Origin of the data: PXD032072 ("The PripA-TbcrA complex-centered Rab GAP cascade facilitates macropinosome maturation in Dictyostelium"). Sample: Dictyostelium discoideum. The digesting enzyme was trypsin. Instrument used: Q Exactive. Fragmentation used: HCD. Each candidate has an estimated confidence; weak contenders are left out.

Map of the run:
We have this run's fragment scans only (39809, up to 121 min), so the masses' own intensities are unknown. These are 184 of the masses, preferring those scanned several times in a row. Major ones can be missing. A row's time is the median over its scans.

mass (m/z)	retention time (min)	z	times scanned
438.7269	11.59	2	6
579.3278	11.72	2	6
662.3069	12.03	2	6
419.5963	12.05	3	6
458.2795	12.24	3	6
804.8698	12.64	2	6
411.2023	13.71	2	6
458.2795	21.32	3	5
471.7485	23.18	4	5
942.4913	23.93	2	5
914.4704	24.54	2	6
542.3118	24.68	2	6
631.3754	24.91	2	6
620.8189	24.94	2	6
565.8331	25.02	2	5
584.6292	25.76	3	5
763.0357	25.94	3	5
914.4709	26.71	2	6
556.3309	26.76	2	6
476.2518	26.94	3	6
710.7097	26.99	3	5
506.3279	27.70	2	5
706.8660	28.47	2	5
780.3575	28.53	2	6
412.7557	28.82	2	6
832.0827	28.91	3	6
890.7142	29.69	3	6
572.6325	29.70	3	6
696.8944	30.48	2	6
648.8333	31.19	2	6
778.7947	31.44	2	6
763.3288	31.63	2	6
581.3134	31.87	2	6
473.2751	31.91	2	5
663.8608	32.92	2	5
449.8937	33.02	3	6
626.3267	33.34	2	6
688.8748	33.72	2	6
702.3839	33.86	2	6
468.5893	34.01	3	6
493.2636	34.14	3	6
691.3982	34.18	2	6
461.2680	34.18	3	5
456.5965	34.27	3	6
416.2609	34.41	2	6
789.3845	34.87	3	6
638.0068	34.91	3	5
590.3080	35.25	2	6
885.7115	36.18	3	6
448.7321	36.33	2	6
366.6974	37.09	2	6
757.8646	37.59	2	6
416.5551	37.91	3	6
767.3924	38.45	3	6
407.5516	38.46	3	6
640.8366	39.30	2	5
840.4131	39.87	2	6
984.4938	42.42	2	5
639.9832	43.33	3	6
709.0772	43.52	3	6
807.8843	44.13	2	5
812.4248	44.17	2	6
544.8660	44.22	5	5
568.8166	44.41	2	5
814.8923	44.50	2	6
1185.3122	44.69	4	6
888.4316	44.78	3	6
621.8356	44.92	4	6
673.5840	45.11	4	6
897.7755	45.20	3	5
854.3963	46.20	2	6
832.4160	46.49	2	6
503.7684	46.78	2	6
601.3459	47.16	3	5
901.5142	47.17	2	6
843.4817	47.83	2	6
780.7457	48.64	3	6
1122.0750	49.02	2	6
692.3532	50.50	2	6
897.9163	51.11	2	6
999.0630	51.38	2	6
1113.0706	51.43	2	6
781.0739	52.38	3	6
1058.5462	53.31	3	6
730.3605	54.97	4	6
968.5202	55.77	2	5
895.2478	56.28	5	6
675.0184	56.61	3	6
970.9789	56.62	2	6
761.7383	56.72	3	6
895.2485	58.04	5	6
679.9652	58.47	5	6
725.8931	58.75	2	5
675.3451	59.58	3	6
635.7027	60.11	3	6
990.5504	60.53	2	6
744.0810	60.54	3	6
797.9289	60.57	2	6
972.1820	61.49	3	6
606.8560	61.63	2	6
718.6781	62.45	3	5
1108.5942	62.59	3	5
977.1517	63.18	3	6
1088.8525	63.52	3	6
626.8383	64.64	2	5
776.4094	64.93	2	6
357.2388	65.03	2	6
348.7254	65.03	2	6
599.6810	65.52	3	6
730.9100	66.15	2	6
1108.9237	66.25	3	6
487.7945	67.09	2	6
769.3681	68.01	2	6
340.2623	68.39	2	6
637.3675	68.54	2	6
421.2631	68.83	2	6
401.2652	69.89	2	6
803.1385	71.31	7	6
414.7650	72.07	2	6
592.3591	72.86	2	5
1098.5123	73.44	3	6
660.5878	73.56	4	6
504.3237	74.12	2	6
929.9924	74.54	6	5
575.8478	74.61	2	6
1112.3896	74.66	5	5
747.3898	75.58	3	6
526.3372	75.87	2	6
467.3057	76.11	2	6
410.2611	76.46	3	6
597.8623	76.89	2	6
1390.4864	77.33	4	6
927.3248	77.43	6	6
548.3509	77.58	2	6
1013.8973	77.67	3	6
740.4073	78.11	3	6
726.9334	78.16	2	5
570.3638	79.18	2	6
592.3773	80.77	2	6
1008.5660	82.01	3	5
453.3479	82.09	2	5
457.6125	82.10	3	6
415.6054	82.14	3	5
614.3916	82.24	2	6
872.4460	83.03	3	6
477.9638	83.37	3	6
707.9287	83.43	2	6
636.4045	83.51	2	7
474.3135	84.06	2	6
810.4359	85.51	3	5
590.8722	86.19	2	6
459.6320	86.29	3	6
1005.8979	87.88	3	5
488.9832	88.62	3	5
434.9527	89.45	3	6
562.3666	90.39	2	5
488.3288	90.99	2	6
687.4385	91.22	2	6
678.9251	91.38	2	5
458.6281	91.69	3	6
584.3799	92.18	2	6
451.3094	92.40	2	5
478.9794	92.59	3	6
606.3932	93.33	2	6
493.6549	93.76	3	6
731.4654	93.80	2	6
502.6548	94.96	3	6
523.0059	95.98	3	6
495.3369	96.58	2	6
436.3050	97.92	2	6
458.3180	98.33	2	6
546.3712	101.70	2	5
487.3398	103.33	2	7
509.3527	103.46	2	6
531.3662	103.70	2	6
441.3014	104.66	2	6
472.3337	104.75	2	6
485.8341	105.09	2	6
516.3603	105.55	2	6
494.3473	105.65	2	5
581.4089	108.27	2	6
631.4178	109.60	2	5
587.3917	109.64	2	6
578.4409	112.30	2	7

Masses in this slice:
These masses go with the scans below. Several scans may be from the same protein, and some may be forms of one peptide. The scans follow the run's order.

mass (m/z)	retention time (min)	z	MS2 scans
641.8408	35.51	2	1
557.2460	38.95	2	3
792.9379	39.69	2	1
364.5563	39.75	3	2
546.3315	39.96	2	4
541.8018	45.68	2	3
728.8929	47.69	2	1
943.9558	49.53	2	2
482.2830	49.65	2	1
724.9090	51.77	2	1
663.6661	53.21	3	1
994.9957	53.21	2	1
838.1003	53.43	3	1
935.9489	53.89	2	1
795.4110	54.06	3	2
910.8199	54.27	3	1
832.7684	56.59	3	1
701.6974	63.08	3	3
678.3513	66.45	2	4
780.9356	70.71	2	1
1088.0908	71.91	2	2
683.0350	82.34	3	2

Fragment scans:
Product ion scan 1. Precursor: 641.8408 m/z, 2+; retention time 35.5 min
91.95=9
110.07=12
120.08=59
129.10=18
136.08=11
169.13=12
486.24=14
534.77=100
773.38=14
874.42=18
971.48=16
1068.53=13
Ranked matches:
1. LTPPTGDELPSR (confidence 90%)
Source protein: Probable aconitate hydratase, mitochondrial (aco2, Q54XS2)
Peak assignments: 486.24 [y9++], 534.77 [y10++], 773.38 [y7], 874.42 [y8], 971.48 [y9], 1068.53 [y10]

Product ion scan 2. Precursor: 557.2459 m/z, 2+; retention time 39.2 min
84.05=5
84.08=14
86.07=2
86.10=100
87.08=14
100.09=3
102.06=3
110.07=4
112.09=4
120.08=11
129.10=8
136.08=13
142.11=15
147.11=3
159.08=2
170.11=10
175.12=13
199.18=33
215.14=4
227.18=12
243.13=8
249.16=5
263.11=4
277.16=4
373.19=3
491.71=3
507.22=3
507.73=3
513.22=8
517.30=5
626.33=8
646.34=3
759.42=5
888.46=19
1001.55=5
Ranked matches: no reliable match

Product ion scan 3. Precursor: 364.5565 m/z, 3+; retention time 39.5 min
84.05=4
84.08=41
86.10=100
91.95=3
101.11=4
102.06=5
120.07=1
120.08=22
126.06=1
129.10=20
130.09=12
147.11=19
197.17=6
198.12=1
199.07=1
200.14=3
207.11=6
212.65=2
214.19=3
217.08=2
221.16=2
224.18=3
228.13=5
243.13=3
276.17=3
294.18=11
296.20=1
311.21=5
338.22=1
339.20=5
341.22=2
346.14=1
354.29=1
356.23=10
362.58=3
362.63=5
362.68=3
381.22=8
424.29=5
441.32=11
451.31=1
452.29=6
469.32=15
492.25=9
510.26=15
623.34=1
Ranked matches:
1. KLNILESFK (confidence 99%)
Source protein: Protein disulfide-isomerase 1 (pdi1, Q86IA3)
Peak assignments: 84.05 [Imm-E-H2O], 84.08 [Imm-K-NH3], 86.10 [Imm-L/I], 101.11 [a1], 102.06 [Imm-E], 120.08 [Imm-F], 129.10 [y1-H2O], 130.09 [y1-NH3], 147.11 [y1], 199.07 [int(ES-H2O)], 200.14 [int(LN-CO)], 214.19 [a2], 217.08 [int(ES)], 224.18 [b2-H2O], 228.13 [int(LN)], 243.13 [int(LE)], 276.17 [y2-H2O], 294.18 [y2], 338.22 [b3-H2O], 339.20 [b3-NH3], 341.22 [int(LNI)], 356.23 [b3], 381.22 [y3], 441.32 [a4], 451.31 [b4-H2O], 452.29 [b4-NH3], 469.32 [b4], 492.25 [y4-H2O], 510.26 [y4], 623.34 [y5]

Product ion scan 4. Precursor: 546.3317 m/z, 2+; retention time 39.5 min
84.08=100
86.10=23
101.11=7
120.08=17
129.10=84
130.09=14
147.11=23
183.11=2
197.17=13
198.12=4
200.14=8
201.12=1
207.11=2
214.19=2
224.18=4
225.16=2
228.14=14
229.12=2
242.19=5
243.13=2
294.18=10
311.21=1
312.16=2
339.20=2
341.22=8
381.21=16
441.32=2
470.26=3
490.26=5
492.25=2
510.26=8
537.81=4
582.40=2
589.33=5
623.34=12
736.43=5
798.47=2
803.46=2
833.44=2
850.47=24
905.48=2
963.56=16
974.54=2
The same neutral mass as scan 3, at another charge and at about the same time. Shared peaks include scan 3's y1, y2, y3, y4 and y5.
Ranked matches:
1. KLNILESFK (confidence 99%)
Source protein: Protein disulfide-isomerase 1 (pdi1, Q86IA3)
Peak assignments: 84.08 [Imm-K-NH3], 86.10 [Imm-L/I], 101.11 [a1], 120.08 [Imm-F], 129.10 [y1-H2O], 130.09 [y1-NH3], 147.11 [y1], 200.14 [int(LN-CO)], 214.19 [a2], 224.18 [b2-H2O], 225.16 [b2-NH3], 228.14 [int(LN)], 242.19 [b2], 243.13 [int(LE)], 294.18 [y2], 339.20 [b3-NH3], 341.22 [int(LNI)], 381.21 [y3], 470.26 [int(NILE)], 492.25 [y4-H2O], 510.26 [y4], 537.81 [parent-NH3++], 582.40 [b5], 623.34 [y5], 736.43 [y6], 833.44 [y7-NH3], 850.47 [y7], 963.56 [y8]

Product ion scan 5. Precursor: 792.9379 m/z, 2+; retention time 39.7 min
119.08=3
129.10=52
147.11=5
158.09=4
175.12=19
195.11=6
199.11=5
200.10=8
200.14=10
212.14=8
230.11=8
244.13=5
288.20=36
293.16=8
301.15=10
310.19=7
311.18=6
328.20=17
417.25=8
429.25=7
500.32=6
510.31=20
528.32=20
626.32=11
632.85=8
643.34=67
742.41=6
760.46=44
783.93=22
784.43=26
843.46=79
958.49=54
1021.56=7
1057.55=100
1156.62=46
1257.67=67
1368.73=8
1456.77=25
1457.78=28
Ranked matches:
1. KAQTVVDSLPEELR (confidence 99%)
Source protein: Protein disulfide-isomerase 1 (pdi1, Q86IA3)
Peak assignments: 158.09 [y1-NH3], 175.12 [y1], 200.10 [int(AQ)], 200.14 [b2], 230.11 [int(QT)], 288.20 [y2], 301.15 [int(AQT)], 310.19 [b3-H2O], 311.18 [b3-NH3], 328.20 [b3], 417.25 [y3], 429.25 [b4], 500.32 [a5], 510.31 [b5-H2O], 528.32 [b5], 626.32 [y5-NH3], 643.34 [y5], 742.41 [b7], 783.93 [parent-H2O++], 784.43 [parent-NH3++], 843.46 [y7], 958.49 [y8], 1021.56 [b10-H2O], 1057.55 [y9], 1156.62 [y10], 1257.67 [y11], 1456.77 [y13], 1457.78 [y13 isotope]

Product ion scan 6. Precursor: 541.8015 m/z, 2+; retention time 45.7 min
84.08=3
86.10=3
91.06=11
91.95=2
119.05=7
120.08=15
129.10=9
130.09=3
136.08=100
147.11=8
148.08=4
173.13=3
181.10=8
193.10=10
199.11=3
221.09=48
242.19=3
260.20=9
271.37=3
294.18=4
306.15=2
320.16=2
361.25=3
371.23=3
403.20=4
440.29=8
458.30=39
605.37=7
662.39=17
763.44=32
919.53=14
Ranked matches:
1. YGVTGFPTLK (confidence 99%)
Source protein: Protein disulfide-isomerase 1 (pdi1, Q86IA3)
Peak assignments: 84.08 [Imm-K-NH3], 86.10 [Imm-L/I], 120.08 [Imm-F], 129.10 [y1-H2O], 130.09 [y1-NH3], 136.08 [Imm-Y], 147.11 [y1], 181.10 [int(PT-H2O)], 193.10 [a2], 199.11 [int(PT)], 221.09 [b2], 242.19 [y2-H2O], 260.20 [y2], 294.18 [y5-H2O++], 306.15 [int(TGF)], 320.16 [b3], 361.25 [y3], 403.20 [b4-H2O], 440.29 [y4-H2O], 458.30 [y4], 605.37 [y5], 662.39 [y6], 763.44 [y7], 919.53 [y9]

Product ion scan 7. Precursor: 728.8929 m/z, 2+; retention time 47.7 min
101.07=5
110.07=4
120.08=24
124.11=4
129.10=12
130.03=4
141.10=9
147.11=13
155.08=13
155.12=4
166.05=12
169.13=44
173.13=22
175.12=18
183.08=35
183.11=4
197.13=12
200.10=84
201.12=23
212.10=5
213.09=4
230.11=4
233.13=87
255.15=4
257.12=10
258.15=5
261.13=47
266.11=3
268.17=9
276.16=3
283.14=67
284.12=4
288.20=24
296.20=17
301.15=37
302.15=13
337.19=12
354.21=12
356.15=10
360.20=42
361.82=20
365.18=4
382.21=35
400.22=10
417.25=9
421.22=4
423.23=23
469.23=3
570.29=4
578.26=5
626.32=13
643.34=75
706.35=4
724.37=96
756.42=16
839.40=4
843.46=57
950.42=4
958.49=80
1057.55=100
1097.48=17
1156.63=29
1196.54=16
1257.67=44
Compared with scan 5, the neutral mass is about 128.09 Da lighter. The peaks in common include that scan's y2, y3, y5, y7, y8, y9, y10 and y11. Shifted by that mass: scan 5's b3 to 200.10 (b2 here), b4 to 301.15 (b3 here), b5 to 400.22 (b4 here).
Ranked matches:
1. AQTVVDSLPEELR (confidence 99%)
Source protein: Protein disulfide-isomerase 1 (pdi1, Q86IA3)
Peak assignments: 101.07 [Imm-Q], 173.13 [int(TV-CO)], 175.12 [y1], 183.08 [b2-NH3], 183.11 [int(TV-H2O)], 200.10 [b2], 201.12 [int(TV)], 212.10 [int(QT-H2O)], 230.11 [int(QT)], 283.14 [b3-H2O], 284.12 [b3-NH3], 288.20 [y2], 301.15 [b3], 356.15 [int(PEE)], 382.21 [b4-H2O], 400.22 [b4], 417.25 [y3], 469.23 [int(LPEE)], 626.32 [y5-NH3], 643.34 [y5], 756.42 [y6], 843.46 [y7], 958.49 [y8], 1057.55 [y9], 1156.63 [y10], 1257.67 [y11]

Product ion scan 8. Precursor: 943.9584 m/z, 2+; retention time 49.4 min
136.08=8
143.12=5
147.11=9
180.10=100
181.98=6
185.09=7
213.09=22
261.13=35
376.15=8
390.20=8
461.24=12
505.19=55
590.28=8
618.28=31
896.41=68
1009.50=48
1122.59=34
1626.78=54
Ranked matches:
1. LM(+15.99)PDYEILGNTYANEK (confidence 90%)
Source protein: Protein disulfide-isomerase 1 (pdi1, Q86IA3)
Peak assignments: 136.08 [Imm-Y], 147.11 [y1], 185.09 [int(PD-CO)], 213.09 [int(PD)], 261.13 [b2], 390.20 [y3], 461.24 [y4], 505.19 [int(PDYE)], 618.28 [int(PDYEI)], 896.41 [y8], 1009.50 [y9], 1122.59 [y10], 1626.78 [y14]

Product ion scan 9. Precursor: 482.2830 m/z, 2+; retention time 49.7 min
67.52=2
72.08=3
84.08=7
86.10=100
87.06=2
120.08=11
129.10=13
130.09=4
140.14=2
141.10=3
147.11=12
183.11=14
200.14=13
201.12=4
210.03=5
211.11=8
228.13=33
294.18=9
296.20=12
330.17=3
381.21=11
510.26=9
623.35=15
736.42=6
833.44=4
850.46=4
Against scan 3, the neutral mass is about 128.10 Da lighter. Recurring here: that scan's y1, y2, y3, y4 and y5. Moved by the same mass: scan 3's b3 to 228.13 (b2 here).
Ranked matches:
1. LNILESFK (confidence 99%)
Source protein: Protein disulfide-isomerase 1 (pdi1, Q86IA3)
Peak assignments: 84.08 [Imm-K-NH3], 86.10 [Imm-L/I], 87.06 [Imm-N], 120.08 [Imm-F], 129.10 [y1-H2O], 130.09 [y1-NH3], 147.11 [y1], 200.14 [a2], 211.11 [b2-NH3], 228.13 [b2], 294.18 [y2], 330.17 [int(LES)], 381.21 [y3], 510.26 [y4], 623.35 [y5], 736.42 [y6], 833.44 [y7-NH3]

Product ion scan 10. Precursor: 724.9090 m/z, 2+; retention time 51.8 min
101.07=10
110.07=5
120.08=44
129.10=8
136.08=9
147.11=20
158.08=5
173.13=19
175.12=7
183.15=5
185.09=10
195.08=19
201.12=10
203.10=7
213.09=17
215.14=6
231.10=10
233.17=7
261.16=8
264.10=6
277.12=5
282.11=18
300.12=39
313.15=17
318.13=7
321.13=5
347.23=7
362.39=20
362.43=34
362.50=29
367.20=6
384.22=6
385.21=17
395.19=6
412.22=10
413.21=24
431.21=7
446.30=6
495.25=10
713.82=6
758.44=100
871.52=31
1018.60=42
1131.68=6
Ranked matches:
1. ETSIFLPSQVTVK (confidence 99%)
Source protein: Eukaryotic translation initiation factor 3 subunit F (eif3f, Q54C49)
Peak assignments: 101.07 [Imm-Q], 120.08 [Imm-F], 129.10 [y1-H2O], 147.11 [y1], 173.13 [int(SI-CO)], 185.09 [int(PS)], 201.12 [int(SI)], 203.10 [a2], 213.09 [b2-H2O], 231.10 [b2], 233.17 [int(IF-CO)], 261.16 [int(IF)], 300.12 [b3-H2O], 313.15 [int(PSQ)], 318.13 [b3], 347.23 [y3], 412.22 [int(PSQV)], 413.21 [b4-H2O], 431.21 [b4], 446.30 [y4], 758.44 [y7], 871.52 [y8], 1018.60 [y9], 1131.68 [y10]

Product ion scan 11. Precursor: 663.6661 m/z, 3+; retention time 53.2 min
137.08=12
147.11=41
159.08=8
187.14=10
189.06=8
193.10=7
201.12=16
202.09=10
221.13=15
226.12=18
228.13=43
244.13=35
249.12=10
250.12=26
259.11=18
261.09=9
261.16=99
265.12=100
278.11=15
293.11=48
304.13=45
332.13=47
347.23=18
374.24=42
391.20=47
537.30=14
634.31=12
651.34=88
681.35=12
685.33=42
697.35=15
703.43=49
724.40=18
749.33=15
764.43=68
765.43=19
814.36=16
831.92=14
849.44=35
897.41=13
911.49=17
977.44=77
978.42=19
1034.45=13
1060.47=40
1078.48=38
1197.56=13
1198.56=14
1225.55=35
Ranked matches:
1. YEQGRDLDTFINYINK (confidence 99%)
Source protein: Protein disulfide-isomerase 1 (pdi1, Q86IA3)
Peak assignments: 147.11 [y1], 221.13 [int(TF-CO)], 228.13 [int(IN)], 244.13 [y2-NH3], 249.12 [int(TF)], 250.12 [int(NY-CO)], 261.16 [y2], 265.12 [a2], 278.11 [int(NY)], 293.11 [b2], 374.24 [y3], 391.20 [int(INY)], 537.30 [y4], 651.34 [y5], 764.43 [y6], 977.44 [b8], 1060.47 [b9-H2O], 1078.48 [b9], 1197.56 [a10], 1198.56 [a10 isotope], 1225.55 [b10]

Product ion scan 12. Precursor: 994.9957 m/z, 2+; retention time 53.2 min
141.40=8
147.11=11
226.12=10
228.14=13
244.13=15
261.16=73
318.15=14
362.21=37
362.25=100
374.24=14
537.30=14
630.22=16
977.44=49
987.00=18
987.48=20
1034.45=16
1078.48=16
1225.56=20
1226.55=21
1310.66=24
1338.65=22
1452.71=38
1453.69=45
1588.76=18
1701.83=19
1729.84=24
The same neutral mass as scan 11, at another charge and at about the same time. Shared peaks include scan 11's b8, b9, b10, y1, y2, y3 and y4.
Ranked matches:
1. YEQGRDLDTFINYINK (confidence 99%)
Source protein: Protein disulfide-isomerase 1 (pdi1, Q86IA3)
Peak assignments: 147.11 [y1], 244.13 [y2-NH3], 261.16 [y2], 374.24 [y3], 537.30 [y4], 977.44 [b8], 1078.48 [b9], 1225.56 [b10], 1226.55 [b10 isotope], 1338.65 [b11]

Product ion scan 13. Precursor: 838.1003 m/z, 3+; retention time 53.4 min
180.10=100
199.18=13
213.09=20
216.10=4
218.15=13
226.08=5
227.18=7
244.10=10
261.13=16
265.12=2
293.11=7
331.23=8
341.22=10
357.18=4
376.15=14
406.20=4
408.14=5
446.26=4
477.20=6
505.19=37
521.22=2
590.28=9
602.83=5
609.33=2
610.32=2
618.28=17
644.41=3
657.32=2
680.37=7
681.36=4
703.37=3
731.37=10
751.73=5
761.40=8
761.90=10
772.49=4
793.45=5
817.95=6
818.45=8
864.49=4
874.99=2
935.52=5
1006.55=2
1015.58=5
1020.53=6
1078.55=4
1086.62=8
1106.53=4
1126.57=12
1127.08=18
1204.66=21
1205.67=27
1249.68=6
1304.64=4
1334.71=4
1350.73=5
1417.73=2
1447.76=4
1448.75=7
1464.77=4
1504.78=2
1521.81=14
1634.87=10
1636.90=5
Against scan 8, this peptide measures about 625.38 Da heavier. The peaks in common include that scan's b2. Shifted by that mass: that scan's y1 to 772.49 (y7 here), y3 to 1015.58 (y9 here), y4 to 1086.62 (y10 here), y8 to 1521.81 (y14 here), y9 to 1634.87 (y15 here).
Ranked matches:
1. LM(+15.99)PDYEILGNTYANEKDVVIAK (confidence 99%)
Source protein: Protein disulfide-isomerase 1 (pdi1, Q86IA3)
Peak assignments: 218.15 [y2], 261.13 [b2], 331.23 [y3], 376.15 [int(PDY)], 406.20 [int(YEI)], 408.14 [int(DYE)], 505.19 [int(PDYE)], 521.22 [int(DYEI)], 618.28 [int(PDYEI)], 644.41 [y6], 731.37 [int(PDYEIL)], 761.40 [y14++], 761.90 [y14++ isotope], 772.49 [y7], 817.95 [y15++], 818.45 [y15++ isotope], 1015.58 [y9], 1020.53 [y18++], 1086.62 [y10], 1126.57 [y20++], 1127.08 [y20++ isotope], 1249.68 [y11], 1350.73 [y12], 1447.76 [y13-NH3], 1448.75 [y13-NH3 isotope], 1464.77 [y13], 1504.78 [y14-NH3], 1521.81 [y14], 1634.87 [y15]
Further peaks fit a co-eluting peptide: IINEPTAAAIAYGLEK, 2+, precursor 837.46. Ions: 227.18 [b2], 341.22 [b3], 446.26 [y4], 609.33 [y5], 680.37 [y6], 793.45 [y7], 935.52 [y9], 1006.55 [y10], 1204.66 [y12]

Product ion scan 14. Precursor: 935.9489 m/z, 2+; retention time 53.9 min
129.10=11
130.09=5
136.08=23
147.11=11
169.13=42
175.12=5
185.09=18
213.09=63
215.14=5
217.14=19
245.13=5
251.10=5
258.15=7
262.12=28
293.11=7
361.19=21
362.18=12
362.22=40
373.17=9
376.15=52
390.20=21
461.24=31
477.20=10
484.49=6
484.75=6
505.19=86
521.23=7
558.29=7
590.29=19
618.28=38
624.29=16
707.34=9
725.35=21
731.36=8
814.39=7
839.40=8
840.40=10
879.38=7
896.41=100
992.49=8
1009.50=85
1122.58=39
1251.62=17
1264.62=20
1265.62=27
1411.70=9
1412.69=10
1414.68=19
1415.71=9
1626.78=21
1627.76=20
Against scan 8, the neutral mass is about 16.02 Da lighter. The peaks in common include scan 8's y1, y3, y4, y8, y9, y10 and y14.
Ranked matches:
1. LMPDYEILGNTYANEK (confidence 90%)
Source protein: Protein disulfide-isomerase 1 (pdi1, Q86IA3)
Peak assignments: 129.10 [y1-H2O], 130.09 [y1-NH3], 136.08 [Imm-Y], 147.11 [y1], 185.09 [int(PD-CO)], 213.09 [int(PD)], 217.14 [a2], 245.13 [b2], 258.15 [y2-H2O], 293.11 [int(YE)], 373.17 [y3-NH3], 376.15 [int(PDY)], 390.20 [y3], 461.24 [y4], 505.19 [int(PDYE)], 521.23 [int(DYEI)], 618.28 [int(PDYEI)], 624.29 [y5], 707.34 [y6-H2O], 725.35 [y6], 731.36 [int(PDYEIL)], 839.40 [y7], 879.38 [y8-NH3], 896.41 [y8], 1009.50 [y9], 1122.58 [y10], 1251.62 [y11], 1414.68 [y12], 1626.78 [y14]

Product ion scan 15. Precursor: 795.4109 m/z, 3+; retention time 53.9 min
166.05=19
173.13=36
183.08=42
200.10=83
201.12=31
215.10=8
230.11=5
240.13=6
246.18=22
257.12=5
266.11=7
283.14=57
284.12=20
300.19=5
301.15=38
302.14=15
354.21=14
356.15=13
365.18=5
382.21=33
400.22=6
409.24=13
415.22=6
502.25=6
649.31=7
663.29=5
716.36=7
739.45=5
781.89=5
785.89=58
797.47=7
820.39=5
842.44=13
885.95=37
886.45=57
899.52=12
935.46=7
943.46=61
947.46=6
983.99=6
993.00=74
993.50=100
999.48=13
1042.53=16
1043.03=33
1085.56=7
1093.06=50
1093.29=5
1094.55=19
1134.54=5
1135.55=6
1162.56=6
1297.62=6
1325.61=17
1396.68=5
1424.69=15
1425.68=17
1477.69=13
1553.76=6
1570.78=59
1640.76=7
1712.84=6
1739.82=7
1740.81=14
Against scan 7, this peptide measures about 927.44 Da heavier. Shared peaks include scan 7's b2, b3 and b4. Moved by the same mass: that scan's y5 to 1570.78 (y13 here).
Ranked matches:
1. AQTVVDSLPEELRTEGSYYVK (confidence 99%)
Source protein: Protein disulfide-isomerase 1 (pdi1, Q86IA3)
Peak assignments: 173.13 [int(TV-CO)], 183.08 [b2-NH3], 200.10 [b2], 201.12 [int(TV)], 215.10 [int(VD)], 230.11 [int(QT)], 246.18 [y2], 283.14 [b3-H2O], 284.12 [b3-NH3], 300.19 [int(TVV)], 301.15 [b3], 302.14 [int(VDS)], 356.15 [int(PEE)], 382.21 [b4-H2O], 400.22 [b4], 409.24 [y3], 415.22 [int(TVVD)], 716.36 [y6], 785.89 [y13++], 842.44 [y14++], 885.95 [y15++], 886.45 [y15++ isotope], 943.46 [y16++], 983.99 [y17-H2O++], 993.00 [y17++], 993.50 [y17++ isotope], 1042.53 [y18++], 1043.03 [y18++ isotope], 1093.06 [y19++], 1553.76 [y13-NH3], 1570.78 [y13]

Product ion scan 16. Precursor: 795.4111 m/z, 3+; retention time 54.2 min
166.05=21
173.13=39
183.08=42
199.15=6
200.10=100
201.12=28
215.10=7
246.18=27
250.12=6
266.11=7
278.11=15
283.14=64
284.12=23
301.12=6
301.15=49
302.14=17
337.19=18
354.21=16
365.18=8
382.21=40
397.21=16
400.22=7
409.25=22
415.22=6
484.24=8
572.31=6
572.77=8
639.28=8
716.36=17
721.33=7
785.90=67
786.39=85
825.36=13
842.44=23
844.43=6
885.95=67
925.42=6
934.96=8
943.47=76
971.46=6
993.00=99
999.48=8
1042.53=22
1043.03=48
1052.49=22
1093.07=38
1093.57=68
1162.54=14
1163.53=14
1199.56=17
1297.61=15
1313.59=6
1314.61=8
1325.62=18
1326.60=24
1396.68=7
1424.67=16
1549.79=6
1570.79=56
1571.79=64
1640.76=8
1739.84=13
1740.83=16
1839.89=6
Same precursor as scan 15 and at about the same time. Recurring here: scan 15's y13, y13++, y14++, y15++, y16++, y17++, y18++ and y19++.
Ranked matches:
1. AQTVVDSLPEELRTEGSYYVK (confidence 99%)
Source protein: Protein disulfide-isomerase 1 (pdi1, Q86IA3)
Peak assignments: 173.13 [int(TV-CO)], 183.08 [b2-NH3], 199.15 [int(VV)], 200.10 [b2], 201.12 [int(TV)], 215.10 [int(VD)], 246.18 [y2], 283.14 [b3-H2O], 284.12 [b3-NH3], 301.15 [b3], 302.14 [int(VDS)], 382.21 [b4-H2O], 400.22 [b4], 409.25 [y3], 415.22 [int(TVVD)], 572.31 [y4], 716.36 [y6], 785.90 [y13++], 786.39 [y13++ isotope], 842.44 [y14++], 885.95 [y15++], 934.96 [y16-NH3++], 943.47 [y16++], 993.00 [y17++], 1042.53 [y18++], 1043.03 [y18++ isotope], 1093.07 [y19++], 1093.57 [y19++ isotope], 1570.79 [y13], 1571.79 [y13 isotope]

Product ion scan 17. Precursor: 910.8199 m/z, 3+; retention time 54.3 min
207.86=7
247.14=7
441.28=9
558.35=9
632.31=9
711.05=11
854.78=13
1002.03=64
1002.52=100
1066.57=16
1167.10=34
Ranked matches:
1. GIVQSDKPEEAFAGADYALLVGARPR (confidence 60%)
2. none of these (confidence 40%)
Source protein: Probable malate dehydrogenase 2, mitochondrial (mdhB, Q54D04), if the peptide is right
Peak assignments: 441.28 [y8++], 558.35 [y10++], 1002.03 [y19++], 1167.10 [y22++]

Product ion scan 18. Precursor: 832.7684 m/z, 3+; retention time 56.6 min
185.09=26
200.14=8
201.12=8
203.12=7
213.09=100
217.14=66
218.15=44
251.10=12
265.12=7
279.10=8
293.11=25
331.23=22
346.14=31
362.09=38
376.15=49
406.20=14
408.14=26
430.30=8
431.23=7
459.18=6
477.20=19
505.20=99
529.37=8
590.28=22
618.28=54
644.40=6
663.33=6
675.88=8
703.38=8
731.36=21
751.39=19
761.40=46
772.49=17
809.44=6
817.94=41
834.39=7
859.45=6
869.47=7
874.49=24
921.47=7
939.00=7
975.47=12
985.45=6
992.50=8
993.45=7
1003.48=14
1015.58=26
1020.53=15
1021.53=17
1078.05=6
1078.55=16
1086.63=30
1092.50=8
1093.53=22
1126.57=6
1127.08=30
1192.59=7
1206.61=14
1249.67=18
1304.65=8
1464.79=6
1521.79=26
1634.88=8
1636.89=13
Relative to scan 13, the neutral mass is about 16.00 Da lighter. The peaks in common include scan 13's y11, y13, y14, y14++, y15, y15++, y18++ and y20++.
Ranked matches:
1. LMPDYEILGNTYANEKDVVIAK (confidence 99%)
Source protein: Protein disulfide-isomerase 1 (pdi1, Q86IA3)
Peak assignments: 200.14 [y2-H2O], 201.12 [y2-NH3], 217.14 [a2], 218.15 [y2], 331.23 [y3], 376.15 [int(PDY)], 406.20 [int(YEI)], 408.14 [int(DYE)], 430.30 [y4], 505.20 [int(PDYE)], 529.37 [y5], 618.28 [int(PDYEI)], 644.40 [y6], 675.88 [y12++], 731.36 [int(PDYEIL)], 751.39 [y20+++], 761.40 [y14++], 772.49 [y7], 809.44 [y15-NH3++], 817.94 [y15++], 874.49 [y16++], 939.00 [y17++], 975.47 [b8], 1015.58 [y9], 1020.53 [y18++], 1078.05 [y19++], 1086.63 [y10], 1126.57 [y20++], 1249.67 [y11], 1464.79 [y13], 1521.79 [y14], 1634.88 [y15]

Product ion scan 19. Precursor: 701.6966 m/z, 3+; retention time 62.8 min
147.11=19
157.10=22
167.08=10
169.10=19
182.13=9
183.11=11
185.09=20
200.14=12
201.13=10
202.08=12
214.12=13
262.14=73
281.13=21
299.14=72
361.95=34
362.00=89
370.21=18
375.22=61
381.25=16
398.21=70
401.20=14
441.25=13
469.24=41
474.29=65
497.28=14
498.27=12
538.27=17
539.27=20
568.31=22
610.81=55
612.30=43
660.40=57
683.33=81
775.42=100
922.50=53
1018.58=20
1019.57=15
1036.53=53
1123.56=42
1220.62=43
Ranked matches:
1. APSNVVDLSPSNFDSVVLDK (confidence 99%)
Source protein: Protein disulfide-isomerase 1 (pdi1, Q86IA3)
Peak assignments: 147.11 [y1], 157.10 [int(PS-CO)], 167.08 [int(PS-H2O)], 169.10 [b2], 183.11 [int(LS-H2O)], 185.09 [int(PS)], 201.13 [int(LS)], 202.08 [int(SN)], 214.12 [int(NV)], 262.14 [y2], 281.13 [int(PSN-H2O)], 299.14 [int(PSN)], 375.22 [y3], 398.21 [int(PSNV)], 401.20 [int(DSVV)], 441.25 [a5], 469.24 [b5], 474.29 [y4], 497.28 [int(PSNVV)], 568.31 [b6], 610.81 [y11++], 612.30 [int(PSNVVD)], 660.40 [y6], 683.33 [b7], 775.42 [y7], 922.50 [y8], 1036.53 [y9], 1123.56 [y10], 1220.62 [y11]

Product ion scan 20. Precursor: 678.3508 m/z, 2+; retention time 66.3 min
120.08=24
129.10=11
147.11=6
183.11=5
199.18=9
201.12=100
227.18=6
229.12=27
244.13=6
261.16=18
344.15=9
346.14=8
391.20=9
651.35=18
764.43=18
Compared with scan 11, this peptide measures about 633.29 Da lighter. Recurring here: that scan's y1, y2, y5 and y6. Moved by the same mass: scan 11's b8 to 344.15 (b3 here).
Ranked matches:
1. DLDTFINYINK (confidence 99%)
Source protein: Protein disulfide-isomerase 1 (pdi1, Q86IA3)
Peak assignments: 120.08 [Imm-F], 129.10 [y1-H2O], 147.11 [y1], 201.12 [a2], 229.12 [b2], 244.13 [y2-NH3], 261.16 [y2], 344.15 [b3], 391.20 [int(INY)], 651.35 [y5], 764.43 [y6]

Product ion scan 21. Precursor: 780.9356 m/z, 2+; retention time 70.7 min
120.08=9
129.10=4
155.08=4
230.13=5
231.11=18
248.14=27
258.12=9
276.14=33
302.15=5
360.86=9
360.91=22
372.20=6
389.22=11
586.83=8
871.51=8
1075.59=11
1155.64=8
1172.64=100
Ranked matches:
1. QFIPGFNLLELNR (confidence 85%)
2. none of these (confidence 15%)
Peak assignments: 120.08 [Imm-F], 155.08 [int(PG)], 248.14 [a2], 258.12 [b2-H2O], 276.14 [b2], 302.15 [int(PGF)], 389.22 [b3], 586.83 [y10++], 871.51 [y7], 1075.59 [y9], 1155.64 [y10-NH3], 1172.64 [y10]

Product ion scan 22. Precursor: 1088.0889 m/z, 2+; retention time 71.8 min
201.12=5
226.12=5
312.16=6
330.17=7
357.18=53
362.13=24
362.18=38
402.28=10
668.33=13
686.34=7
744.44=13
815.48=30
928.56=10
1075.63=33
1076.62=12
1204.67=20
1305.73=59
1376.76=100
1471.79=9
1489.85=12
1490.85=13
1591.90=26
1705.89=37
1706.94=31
Ranked matches:
1. VEQLDTIATEFIAAAAEVRK (confidence 90%)
Source protein: Protein disulfide-isomerase 1 (pdi1, Q86IA3)
Peak assignments: 201.12 [a2], 312.16 [int(LDT-H2O)], 330.17 [int(LDT)], 357.18 [b3], 402.28 [y3], 668.33 [b6-H2O], 686.34 [b6], 744.44 [y7], 815.48 [y8], 928.56 [y9], 1075.63 [y10], 1204.67 [y11], 1305.73 [y12], 1376.76 [y13], 1489.85 [y14], 1490.85 [y14 isotope]

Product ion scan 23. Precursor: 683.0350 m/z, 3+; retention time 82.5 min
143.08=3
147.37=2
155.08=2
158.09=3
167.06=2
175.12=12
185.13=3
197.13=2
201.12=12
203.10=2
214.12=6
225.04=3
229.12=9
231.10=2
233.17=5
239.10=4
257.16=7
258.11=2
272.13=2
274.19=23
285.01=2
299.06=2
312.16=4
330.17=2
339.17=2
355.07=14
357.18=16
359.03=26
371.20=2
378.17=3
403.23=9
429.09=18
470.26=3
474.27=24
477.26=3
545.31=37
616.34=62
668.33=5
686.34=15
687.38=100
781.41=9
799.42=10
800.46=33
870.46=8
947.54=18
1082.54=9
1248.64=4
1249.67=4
Compared with scan 22, this peptide measures about 128.08 Da lighter. Shared peaks include scan 22's b3 and b6. Moved by the same mass: scan 22's y7 to 616.34 (y6 here), y9 to 800.46 (y8 here), y10 to 947.54 (y9 here).
Ranked matches:
1. VEQLDTIATEFIAAAAEVR (confidence 99%)
Source protein: Protein disulfide-isomerase 1 (pdi1, Q86IA3)
Peak assignments: 143.08 [int(AA)], 158.09 [y1-NH3], 175.12 [y1], 185.13 [int(IA)], 201.12 [a2], 203.10 [int(TE-CO)], 214.12 [int(AAA)], 229.12 [b2], 231.10 [int(TE)], 257.16 [y2-NH3], 258.11 [int(EQ)], 272.13 [int(AAE)], 274.19 [y2], 312.16 [int(LDT-H2O)], 330.17 [int(LDT)], 339.17 [b3-H2O], 357.18 [b3], 371.20 [int(EQL)], 378.17 [int(TEF)], 403.23 [y3], 470.26 [b4], 474.27 [y4], 545.31 [y5], 616.34 [y6], 668.33 [b6-H2O], 686.34 [b6], 687.38 [y7], 781.41 [b7-H2O], 799.42 [b7], 800.46 [y8], 870.46 [b8], 947.54 [y9], 1082.54 [b10-H2O]

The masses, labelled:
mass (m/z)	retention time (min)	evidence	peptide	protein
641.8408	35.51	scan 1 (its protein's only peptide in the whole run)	LTPPTGDELPSR	aco2 (rests on one peptide)
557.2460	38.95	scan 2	not assigned	-
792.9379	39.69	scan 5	KAQTVVDSLPEELR	pdi1
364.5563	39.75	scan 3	KLNILESFK	pdi1
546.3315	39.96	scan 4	KLNILESFK	pdi1
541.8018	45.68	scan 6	YGVTGFPTLK	pdi1
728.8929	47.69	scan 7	AQTVVDSLPEELR	pdi1
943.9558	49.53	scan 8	LM(+15.99)PDYEILGNTYANEK	pdi1
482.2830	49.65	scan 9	LNILESFK	pdi1
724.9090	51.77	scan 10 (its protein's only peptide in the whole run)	ETSIFLPSQVTVK	eif3f (rests on one peptide)
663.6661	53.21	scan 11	YEQGRDLDTFINYINK	pdi1
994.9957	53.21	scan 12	YEQGRDLDTFINYINK	pdi1
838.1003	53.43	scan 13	LM(+15.99)PDYEILGNTYANEKDVVIAK	pdi1
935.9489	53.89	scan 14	LMPDYEILGNTYANEK	pdi1
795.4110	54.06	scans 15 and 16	AQTVVDSLPEELRTEGSYYVK	pdi1
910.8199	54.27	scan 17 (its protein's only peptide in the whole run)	GIVQSDKPEEAFAGADYALLVGARPR (uncertain)	mdhB, if the peptide is right (rests on one peptide)
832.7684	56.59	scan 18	LMPDYEILGNTYANEKDVVIAK	pdi1
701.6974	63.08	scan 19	APSNVVDLSPSNFDSVVLDK	pdi1
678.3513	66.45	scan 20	DLDTFINYINK	pdi1
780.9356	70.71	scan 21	QFIPGFNLLELNR	-
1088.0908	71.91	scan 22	VEQLDTIATEFIAAAAEVRK	pdi1
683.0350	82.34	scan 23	VEQLDTIATEFIAAAAEVR	pdi1

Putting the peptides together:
- Scans 3, 4, 5, 6, 7, 8, 9, 11, 12, 13, 14, 15, 16, 18, 19, 20, 22 and 23: 13 peptides of Protein disulfide-isomerase 1 (pdi1, Q86IA3). These scans cover residues 140-159, 178-199, 214-223, 235-250, 269-288, 293-314 and 353-361 of its 363 residues.